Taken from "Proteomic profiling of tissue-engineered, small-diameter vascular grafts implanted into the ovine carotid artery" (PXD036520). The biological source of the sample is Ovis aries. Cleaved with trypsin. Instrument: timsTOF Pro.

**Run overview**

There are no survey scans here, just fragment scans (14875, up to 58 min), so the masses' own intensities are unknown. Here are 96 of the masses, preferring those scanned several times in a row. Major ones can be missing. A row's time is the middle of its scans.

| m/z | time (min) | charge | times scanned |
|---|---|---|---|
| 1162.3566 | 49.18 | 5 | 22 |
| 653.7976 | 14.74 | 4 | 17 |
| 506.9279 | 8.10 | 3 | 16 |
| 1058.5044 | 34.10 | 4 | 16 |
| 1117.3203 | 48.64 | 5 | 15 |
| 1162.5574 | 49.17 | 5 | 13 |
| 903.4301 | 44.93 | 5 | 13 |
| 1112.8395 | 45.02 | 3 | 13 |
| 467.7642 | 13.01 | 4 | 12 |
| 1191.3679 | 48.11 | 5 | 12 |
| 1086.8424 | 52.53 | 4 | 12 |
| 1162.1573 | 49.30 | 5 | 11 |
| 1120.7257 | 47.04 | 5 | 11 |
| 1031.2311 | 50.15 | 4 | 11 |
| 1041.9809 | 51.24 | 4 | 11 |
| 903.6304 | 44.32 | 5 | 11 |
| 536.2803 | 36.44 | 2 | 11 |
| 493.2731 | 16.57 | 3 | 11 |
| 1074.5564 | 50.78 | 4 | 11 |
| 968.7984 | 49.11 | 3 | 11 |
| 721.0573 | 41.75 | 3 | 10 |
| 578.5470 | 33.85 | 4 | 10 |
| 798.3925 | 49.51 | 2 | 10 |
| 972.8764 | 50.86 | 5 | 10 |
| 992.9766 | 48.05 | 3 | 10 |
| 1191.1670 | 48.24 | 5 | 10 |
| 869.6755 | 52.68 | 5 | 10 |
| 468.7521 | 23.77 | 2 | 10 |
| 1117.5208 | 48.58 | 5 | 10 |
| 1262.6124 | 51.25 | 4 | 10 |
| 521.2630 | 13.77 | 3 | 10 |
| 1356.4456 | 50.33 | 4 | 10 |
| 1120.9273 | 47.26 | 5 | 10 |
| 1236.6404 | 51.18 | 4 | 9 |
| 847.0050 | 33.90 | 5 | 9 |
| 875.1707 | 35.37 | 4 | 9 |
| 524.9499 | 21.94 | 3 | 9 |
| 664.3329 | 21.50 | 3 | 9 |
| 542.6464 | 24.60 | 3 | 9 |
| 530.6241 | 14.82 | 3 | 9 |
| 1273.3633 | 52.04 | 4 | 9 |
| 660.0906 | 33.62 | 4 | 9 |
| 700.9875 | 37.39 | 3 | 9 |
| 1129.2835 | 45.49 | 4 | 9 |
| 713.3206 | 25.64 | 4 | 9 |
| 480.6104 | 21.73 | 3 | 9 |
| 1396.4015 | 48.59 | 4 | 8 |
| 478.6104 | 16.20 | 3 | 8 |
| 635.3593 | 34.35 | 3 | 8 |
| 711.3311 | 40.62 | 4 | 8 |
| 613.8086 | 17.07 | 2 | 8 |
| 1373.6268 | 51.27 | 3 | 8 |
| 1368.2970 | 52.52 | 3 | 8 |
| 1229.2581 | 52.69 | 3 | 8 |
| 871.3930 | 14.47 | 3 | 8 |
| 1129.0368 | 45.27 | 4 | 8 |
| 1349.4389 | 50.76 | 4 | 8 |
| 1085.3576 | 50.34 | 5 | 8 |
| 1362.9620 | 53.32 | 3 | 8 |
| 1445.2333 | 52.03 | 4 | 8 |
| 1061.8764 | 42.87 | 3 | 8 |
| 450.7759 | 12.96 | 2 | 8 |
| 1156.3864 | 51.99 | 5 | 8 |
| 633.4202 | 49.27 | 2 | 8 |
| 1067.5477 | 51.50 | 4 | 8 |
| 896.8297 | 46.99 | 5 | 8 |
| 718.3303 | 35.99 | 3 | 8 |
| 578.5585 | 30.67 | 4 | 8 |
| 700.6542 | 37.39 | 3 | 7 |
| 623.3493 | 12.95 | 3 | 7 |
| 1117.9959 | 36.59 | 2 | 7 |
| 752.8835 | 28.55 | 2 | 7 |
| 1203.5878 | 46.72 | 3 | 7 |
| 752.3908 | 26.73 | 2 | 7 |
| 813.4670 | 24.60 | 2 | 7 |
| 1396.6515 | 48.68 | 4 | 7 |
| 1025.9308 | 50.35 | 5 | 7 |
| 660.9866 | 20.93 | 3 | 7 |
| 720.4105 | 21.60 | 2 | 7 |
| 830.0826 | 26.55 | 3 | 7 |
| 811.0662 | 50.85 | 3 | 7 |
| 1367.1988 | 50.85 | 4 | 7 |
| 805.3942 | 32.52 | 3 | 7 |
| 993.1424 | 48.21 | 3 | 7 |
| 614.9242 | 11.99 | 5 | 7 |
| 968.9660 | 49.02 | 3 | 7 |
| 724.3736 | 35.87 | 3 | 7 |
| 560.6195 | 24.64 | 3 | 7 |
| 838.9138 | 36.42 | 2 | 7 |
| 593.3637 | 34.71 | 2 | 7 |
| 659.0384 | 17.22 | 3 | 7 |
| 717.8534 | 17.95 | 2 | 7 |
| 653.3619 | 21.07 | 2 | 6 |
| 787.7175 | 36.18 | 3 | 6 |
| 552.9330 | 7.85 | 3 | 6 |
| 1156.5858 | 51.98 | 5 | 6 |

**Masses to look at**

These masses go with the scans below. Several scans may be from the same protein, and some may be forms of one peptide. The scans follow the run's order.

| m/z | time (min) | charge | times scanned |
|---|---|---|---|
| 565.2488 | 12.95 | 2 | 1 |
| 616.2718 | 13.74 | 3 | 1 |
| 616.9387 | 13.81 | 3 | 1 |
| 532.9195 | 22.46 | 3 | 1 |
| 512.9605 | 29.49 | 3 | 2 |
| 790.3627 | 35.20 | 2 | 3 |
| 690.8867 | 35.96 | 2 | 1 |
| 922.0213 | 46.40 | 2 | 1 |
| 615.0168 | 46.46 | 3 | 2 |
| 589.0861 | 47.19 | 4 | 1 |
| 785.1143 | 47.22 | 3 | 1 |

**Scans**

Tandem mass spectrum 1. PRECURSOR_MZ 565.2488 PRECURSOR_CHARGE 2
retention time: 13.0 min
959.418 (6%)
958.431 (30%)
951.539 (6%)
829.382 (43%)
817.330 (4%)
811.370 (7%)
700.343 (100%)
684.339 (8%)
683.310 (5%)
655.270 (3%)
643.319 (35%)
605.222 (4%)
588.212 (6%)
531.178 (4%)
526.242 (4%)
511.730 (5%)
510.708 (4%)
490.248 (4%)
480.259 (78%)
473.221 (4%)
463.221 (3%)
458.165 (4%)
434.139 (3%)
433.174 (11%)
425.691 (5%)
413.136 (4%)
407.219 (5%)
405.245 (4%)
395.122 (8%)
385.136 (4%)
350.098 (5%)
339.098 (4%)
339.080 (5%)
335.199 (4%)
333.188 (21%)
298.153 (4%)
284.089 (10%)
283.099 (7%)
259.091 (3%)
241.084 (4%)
Assignment: GNEEGYFGTR
Certainty: 0.99
From: Fibulin 2 (FBLN2, A0AC11DFK7)
Assignments: 241.084 int(EE-18), 259.091 int(EE), 283.099 b(3)-18, 284.089 b(3)-17, 333.188 y(3), 413.136 b(4)-17, 463.221 y(4)-17, 480.259 y(4), 643.319 y(5), 683.310 y(6)-17, 700.343 y(6), 811.370 y(7)-18, 829.382 y(7), 958.431 y(8)

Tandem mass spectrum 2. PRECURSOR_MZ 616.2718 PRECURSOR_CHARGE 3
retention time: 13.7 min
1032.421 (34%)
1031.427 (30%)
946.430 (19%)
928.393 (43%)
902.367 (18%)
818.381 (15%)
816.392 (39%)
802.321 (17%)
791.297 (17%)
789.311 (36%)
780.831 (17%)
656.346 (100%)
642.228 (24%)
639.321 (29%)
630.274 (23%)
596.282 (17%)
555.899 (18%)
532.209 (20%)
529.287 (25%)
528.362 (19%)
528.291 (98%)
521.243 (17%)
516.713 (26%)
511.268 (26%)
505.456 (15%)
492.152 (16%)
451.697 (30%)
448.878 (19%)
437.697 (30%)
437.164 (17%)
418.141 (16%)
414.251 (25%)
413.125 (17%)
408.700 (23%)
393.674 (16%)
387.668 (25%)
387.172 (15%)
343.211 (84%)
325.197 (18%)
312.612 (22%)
Assignment: TQC[Carbamidomethyl]HDFLEC[Carbamidomethyl]QNAPAR
Certainty: 0.99
From: Fibulin 2 (FBLN2, A0AC11DFK7)
Assignments: 312.612 b(5)-18^2, 343.211 y(3), 408.700 y(7)^2, 413.125 int(C[Carbamidomethyl]HD), 414.251 y(4), 418.141 int(EC[Carbamidomethyl]Q), 451.697 b(7)^2, 511.268 y(5)-17, 521.243 y(9)-17^2, 528.291 y(5), 639.321 y(6)-17, 642.228 b(5), 656.346 y(6), 789.311 b(6), 816.392 y(7), 902.367 b(7), 928.393 y(8)-17, 1031.427 b(8)

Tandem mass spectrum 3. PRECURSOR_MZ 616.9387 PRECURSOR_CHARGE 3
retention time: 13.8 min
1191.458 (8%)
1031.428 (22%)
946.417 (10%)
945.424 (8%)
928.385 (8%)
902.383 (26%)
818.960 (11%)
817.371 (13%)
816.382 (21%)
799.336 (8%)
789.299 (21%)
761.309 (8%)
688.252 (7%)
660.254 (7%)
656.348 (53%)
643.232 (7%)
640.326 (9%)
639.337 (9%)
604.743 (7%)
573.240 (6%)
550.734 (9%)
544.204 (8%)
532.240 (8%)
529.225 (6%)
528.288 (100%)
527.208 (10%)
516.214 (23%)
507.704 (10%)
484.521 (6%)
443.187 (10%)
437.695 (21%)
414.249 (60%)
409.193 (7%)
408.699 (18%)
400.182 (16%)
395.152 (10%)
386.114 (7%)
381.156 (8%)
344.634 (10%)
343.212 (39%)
Assignment: TQC[Carbamidomethyl]HDFLEC[Carbamidomethyl]QNAPAR with an M+2 precursor
Certainty: 0.99
From: Fibulin 2 (FBLN2, A0AC11DFK7)
Assignments: 343.212 y(3), 395.152 b(6)^2, 400.182 y(7)-17^2, 408.699 y(7)^2, 414.249 y(4), 443.187 b(7)-17^2, 507.704 b(8)-17^2, 516.214 b(8)^2, 527.208 b(4), 528.288 y(5), 656.348 y(6), 660.254 b(10)^2, 761.309 a(6), 789.299 b(6), 816.382 y(7), 902.383 b(7), 928.385 y(8)-17, 945.424 y(8), 1031.428 b(8), 1191.458 b(9)

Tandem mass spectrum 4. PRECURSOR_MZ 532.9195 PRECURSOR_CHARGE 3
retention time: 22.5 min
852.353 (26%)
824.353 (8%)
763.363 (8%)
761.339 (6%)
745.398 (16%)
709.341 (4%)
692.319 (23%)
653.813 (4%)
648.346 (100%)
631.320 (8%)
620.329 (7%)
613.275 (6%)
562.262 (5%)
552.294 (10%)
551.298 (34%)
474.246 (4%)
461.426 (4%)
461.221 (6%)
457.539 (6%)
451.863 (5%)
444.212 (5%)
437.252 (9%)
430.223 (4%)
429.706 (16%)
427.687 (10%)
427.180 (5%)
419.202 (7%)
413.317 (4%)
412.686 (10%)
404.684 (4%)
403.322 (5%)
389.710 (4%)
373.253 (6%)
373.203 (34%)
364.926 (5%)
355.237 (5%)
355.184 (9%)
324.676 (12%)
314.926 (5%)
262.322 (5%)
Assignment: C[Carbamidomethyl]LRFDC[Carbamidomethyl]PPNYVR
Certainty: 0.99
From: Fibulin 2 (FBLN2, A0AC11DFK7)
Assignments: 324.676 y(5)^2, 373.203 y(6)^2, 419.202 int(RFD), 430.223 b(3), 437.252 y(3), 551.298 y(4), 631.320 y(5)-17, 648.346 y(5), 692.319 b(5), 745.398 y(6), 824.353 a(6), 852.353 b(6)

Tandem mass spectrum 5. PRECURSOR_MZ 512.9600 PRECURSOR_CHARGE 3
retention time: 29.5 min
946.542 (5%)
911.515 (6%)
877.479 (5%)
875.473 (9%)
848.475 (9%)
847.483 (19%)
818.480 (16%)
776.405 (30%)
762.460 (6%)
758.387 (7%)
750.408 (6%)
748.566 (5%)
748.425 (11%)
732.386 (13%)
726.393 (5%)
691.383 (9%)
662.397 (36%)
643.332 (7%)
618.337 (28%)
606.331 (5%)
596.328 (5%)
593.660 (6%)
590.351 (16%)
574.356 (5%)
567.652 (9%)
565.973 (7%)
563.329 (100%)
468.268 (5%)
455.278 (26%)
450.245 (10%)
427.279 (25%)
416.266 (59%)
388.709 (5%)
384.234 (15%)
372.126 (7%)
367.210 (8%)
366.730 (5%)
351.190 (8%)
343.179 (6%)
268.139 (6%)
Assignment: RLNAYTGVVFLQR
Certainty: 0.99
From: Fibulin 2 (FBLN2, A0AC11DFK7)
Assignments: 351.190 b(6)-18^2, 367.210 b(3)-17, 384.234 b(3), 388.709 b(7)^2, 416.266 y(3), 427.279 a(4), 455.278 b(4), 563.329 y(4), 618.337 b(5), 662.397 y(5), 758.387 b(7)-18, 776.405 b(7), 818.480 y(7), 847.483 a(8), 875.473 b(8)

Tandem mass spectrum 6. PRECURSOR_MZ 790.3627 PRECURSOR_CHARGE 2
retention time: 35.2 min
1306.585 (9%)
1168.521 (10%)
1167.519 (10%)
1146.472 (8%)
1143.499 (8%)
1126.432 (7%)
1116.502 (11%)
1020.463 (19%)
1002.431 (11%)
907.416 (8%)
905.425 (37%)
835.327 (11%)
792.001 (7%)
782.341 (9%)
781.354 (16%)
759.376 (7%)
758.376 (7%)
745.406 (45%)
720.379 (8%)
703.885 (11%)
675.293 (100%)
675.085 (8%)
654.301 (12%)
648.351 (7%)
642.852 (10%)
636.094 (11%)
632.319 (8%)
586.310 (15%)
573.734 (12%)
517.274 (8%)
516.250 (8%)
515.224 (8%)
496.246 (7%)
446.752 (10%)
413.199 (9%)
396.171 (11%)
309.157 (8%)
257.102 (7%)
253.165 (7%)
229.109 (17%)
Against scan 4, this peptide measures about 17.03 Da lighter. Shared peaks include that scan's y(5) and y(6). Moved by the same mass: scan 4's b(3) to 413.199, b(5) to 675.293, b(6) to 835.327.
Assignment: C[Pyro-carbamidomethyl]LRFDC[Carbamidomethyl]PPNYVR
Certainty: 0.70
From: Fibulin 2 (FBLN2, A0AC11DFK7), if the peptide is right
Assignments: 257.102 b(2), 309.157 int(PPN), 396.171 b(3)-17, 413.199 b(3), 515.224 b(8)^2, 648.351 y(5), 675.293 b(5), 745.406 y(6), 781.354 p-18^2, 835.327 b(6), 905.425 y(7), 1020.463 y(8), 1126.432 b(9)-17, 1143.499 b(9), 1167.519 y(9), 1168.521 y(9) M+1, 1306.585 y(10)-17

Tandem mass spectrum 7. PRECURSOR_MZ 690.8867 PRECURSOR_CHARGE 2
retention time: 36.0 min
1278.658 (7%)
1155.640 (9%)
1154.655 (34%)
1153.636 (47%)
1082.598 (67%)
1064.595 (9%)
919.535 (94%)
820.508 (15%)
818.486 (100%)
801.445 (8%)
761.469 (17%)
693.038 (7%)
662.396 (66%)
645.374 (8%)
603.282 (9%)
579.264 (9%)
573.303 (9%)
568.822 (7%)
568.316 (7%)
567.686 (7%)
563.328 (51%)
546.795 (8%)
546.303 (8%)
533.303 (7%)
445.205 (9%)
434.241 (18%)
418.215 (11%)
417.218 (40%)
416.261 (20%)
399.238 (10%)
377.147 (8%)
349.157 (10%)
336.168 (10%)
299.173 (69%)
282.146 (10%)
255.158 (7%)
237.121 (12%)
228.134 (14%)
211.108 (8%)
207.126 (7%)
Against scan 5, this peptide measures about 156.10 Da lighter. Recurring here: that scan's y(3), y(4), y(5) and y(7). Moved by the same mass: that scan's b(3) to 228.134 (b(2) here), b(4) to 299.173 (b(3) here).
Assignment: LNAYTGVVFLQR
Certainty: 0.99
From: Fibulin 2 (FBLN2, A0AC11DFK7)
Assignments: 211.108 b(2)-17, 228.134 b(2), 282.146 b(3)-17, 299.173 b(3), 399.238 y(3)-17, 416.261 y(3), 445.205 b(4)-17, 546.303 y(4)-17, 563.328 y(4), 568.316 y(10)-18^2, 568.822 y(10)-18^2 M+1, 603.282 b(6)-17, 645.374 y(5)-17, 662.396 y(5), 761.469 y(6), 818.486 y(7), 919.535 y(8), 1064.595 y(9)-18, 1082.598 y(9), 1153.636 y(10)

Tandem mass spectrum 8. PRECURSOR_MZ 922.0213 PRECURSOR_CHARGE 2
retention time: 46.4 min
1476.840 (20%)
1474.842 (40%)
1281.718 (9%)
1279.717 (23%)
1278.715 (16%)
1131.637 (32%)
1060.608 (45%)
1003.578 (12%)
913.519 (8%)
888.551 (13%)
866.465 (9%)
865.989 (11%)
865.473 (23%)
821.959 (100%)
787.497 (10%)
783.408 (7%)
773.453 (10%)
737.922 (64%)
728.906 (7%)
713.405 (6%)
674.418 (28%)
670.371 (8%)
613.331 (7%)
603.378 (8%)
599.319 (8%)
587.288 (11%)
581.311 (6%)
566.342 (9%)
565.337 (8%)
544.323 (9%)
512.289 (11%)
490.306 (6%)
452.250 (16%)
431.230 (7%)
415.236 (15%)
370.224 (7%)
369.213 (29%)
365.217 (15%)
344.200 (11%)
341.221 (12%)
Assignment: ISPAPVFAGDTIALTITR
Certainty: 0.99
From: Fibulin 2 (FBLN2, A0AC11DFK7)
Assignments: 365.217 int(PAPV), 369.213 b(4), 415.236 int(APVF), 490.306 y(4), 512.289 int(PAPVF), 565.337 b(6), 603.378 y(5), 674.418 y(6), 728.906 y(14)-18^2, 737.922 y(14)^2, 787.497 y(7), 821.959 y(16)^2, 865.473 y(17)^2, 888.551 y(8), 913.519 p-17^2, 1003.578 y(9), 1060.608 y(10), 1131.637 y(11), 1278.715 y(12), 1279.717 y(12) M+1, 1474.842 y(14)

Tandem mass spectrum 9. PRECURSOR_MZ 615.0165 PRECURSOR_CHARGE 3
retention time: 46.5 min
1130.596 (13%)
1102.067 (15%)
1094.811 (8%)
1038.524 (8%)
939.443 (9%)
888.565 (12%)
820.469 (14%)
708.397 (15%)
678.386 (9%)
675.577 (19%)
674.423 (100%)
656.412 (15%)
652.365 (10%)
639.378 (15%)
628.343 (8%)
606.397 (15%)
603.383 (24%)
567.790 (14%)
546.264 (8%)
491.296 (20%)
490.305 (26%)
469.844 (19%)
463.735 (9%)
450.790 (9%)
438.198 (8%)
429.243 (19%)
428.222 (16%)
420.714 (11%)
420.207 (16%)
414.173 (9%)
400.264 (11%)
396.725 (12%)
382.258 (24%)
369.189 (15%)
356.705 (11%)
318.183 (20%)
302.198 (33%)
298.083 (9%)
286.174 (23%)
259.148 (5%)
Same neutral mass as scan 8, in a different charge state and at about the same time. Shared peaks include that scan's y(4), y(5), y(6) and y(8).
Assignment: ISPAPVFAGDTIALTITR
Certainty: 0.60
From: Fibulin 2 (FBLN2, A0AC11DFK7), if the peptide is right
Assignments: 302.198 y(5)^2, 318.183 int(VFA), 490.305 y(4), 603.383 y(5), 656.412 y(6)-18, 674.423 y(6), 888.565 y(8), 1038.524 b(11)-18

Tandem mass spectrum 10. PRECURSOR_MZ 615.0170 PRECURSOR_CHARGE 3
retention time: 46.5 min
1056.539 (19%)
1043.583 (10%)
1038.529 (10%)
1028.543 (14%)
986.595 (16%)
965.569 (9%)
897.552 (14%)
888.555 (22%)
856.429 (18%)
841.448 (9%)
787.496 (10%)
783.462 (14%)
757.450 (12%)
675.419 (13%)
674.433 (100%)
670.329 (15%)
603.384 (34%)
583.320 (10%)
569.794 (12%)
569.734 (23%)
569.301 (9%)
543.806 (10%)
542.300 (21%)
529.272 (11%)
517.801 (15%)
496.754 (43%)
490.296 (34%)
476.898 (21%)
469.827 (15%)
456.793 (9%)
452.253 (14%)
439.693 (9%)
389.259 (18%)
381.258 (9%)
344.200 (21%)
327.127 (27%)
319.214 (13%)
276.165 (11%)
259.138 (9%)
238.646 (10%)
Same neutral mass as scan 8, at another charge and at about the same time. The peaks in common include scan 8's y(4), y(5), y(7) and y(8).
Assignment: ISPAPVFAGDTIALTITR
Certainty: 0.90
From: Fibulin 2 (FBLN2, A0AC11DFK7)
Assignments: 259.138 y(2)-17, 276.165 y(2), 490.296 y(4), 583.320 int(PAPVFA), 603.384 y(5), 787.496 y(7), 888.555 y(8), 1028.543 a(11), 1038.529 b(11)-18, 1043.583 y(10)-17, 1056.539 b(11)

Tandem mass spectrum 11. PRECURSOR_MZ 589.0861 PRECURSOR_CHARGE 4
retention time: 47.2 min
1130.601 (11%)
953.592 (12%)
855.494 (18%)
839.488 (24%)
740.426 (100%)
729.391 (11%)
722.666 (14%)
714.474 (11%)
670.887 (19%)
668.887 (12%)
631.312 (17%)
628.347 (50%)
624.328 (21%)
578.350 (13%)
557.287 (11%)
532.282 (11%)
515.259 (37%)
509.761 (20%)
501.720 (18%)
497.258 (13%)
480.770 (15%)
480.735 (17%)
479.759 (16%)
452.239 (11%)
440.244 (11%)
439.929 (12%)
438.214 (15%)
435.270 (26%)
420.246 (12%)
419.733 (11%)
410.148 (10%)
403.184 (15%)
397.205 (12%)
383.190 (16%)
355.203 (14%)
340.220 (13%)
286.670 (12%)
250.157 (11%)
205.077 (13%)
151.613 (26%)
Assignment: ITHYLLNFQTGLLVPAHIFR
Certainty: 0.90
From: Fibulin 2 (FBLN2, A0AC11DFK7)
Assignments: 286.670 y(4)^2, 419.733 b(7)-17^2, 420.246 y(7)^2, 435.270 y(3), 497.258 b(4)-18, 515.259 b(4), 557.287 b(9)-17^2, 628.347 b(5), 740.426 y(6), 839.488 y(7), 1130.601 b(9)

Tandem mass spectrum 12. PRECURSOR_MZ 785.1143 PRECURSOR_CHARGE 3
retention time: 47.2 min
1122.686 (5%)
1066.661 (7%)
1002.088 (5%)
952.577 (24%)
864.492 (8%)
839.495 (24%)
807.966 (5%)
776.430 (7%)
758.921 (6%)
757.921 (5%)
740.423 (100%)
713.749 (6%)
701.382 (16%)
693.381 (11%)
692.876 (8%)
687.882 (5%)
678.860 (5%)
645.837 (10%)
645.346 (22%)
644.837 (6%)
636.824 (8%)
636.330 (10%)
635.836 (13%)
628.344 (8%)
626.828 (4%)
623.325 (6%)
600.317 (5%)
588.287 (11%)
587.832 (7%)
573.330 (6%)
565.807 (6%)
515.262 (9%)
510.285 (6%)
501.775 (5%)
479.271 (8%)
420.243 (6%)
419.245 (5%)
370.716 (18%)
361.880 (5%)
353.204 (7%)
The same neutral mass as scan 11, at another charge and at about the same time. Recurring here: that scan's b(4), b(5), y(6), y(7) and y(7)^2.
Assignment: ITHYLLNFQTGLLVPAHIFR
Certainty: 0.90
From: Fibulin 2 (FBLN2, A0AC11DFK7)
Assignments: 370.716 y(6)^2, 420.243 y(7)^2, 501.775 b(8)^2, 515.262 b(4), 565.807 b(9)^2, 628.344 b(5), 635.836 b(11)-18^2, 636.330 b(11)-17^2, 644.837 b(11)^2, 692.876 b(12)-17^2, 693.381 b(12)-17^2 M+1, 701.382 b(12)^2, 740.423 y(6), 757.921 b(13)^2, 839.495 y(7), 952.577 y(8), 1122.686 y(10)

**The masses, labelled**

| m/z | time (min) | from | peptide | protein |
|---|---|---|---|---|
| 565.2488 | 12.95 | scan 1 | GNEEGYFGTR | FBLN2 |
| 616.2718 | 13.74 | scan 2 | TQC[Carbamidomethyl]HDFLEC[Carbamidomethyl]QNAPAR | FBLN2 |
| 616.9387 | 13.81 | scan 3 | TQC[Carbamidomethyl]HDFLEC[Carbamidomethyl]QNAPAR with an M+2 precursor | FBLN2 |
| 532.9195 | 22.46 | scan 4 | C[Carbamidomethyl]LRFDC[Carbamidomethyl]PPNYVR | FBLN2 |
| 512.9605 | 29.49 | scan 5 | RLNAYTGVVFLQR | FBLN2 |
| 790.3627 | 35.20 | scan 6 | C[Pyro-carbamidomethyl]LRFDC[Carbamidomethyl]PPNYVR (uncertain) | FBLN2, if the peptide is right |
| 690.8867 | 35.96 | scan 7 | LNAYTGVVFLQR | FBLN2 |
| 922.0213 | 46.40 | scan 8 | ISPAPVFAGDTIALTITR | FBLN2 |
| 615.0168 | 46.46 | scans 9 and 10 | ISPAPVFAGDTIALTITR | FBLN2 |
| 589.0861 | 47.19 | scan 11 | ITHYLLNFQTGLLVPAHIFR | FBLN2 |
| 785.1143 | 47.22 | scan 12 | ITHYLLNFQTGLLVPAHIFR | FBLN2 |

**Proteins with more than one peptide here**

- Scans 1, 2, 3, 4, 5, 7, 8, 10, 11 and 12: 7 peptides of Fibulin 2 (FBLN2, A0AC11DFK7). These scans cover residues 1074-1085 and 1094-1169 of its 1207 residues. Scans 6 and 9 may belong here too.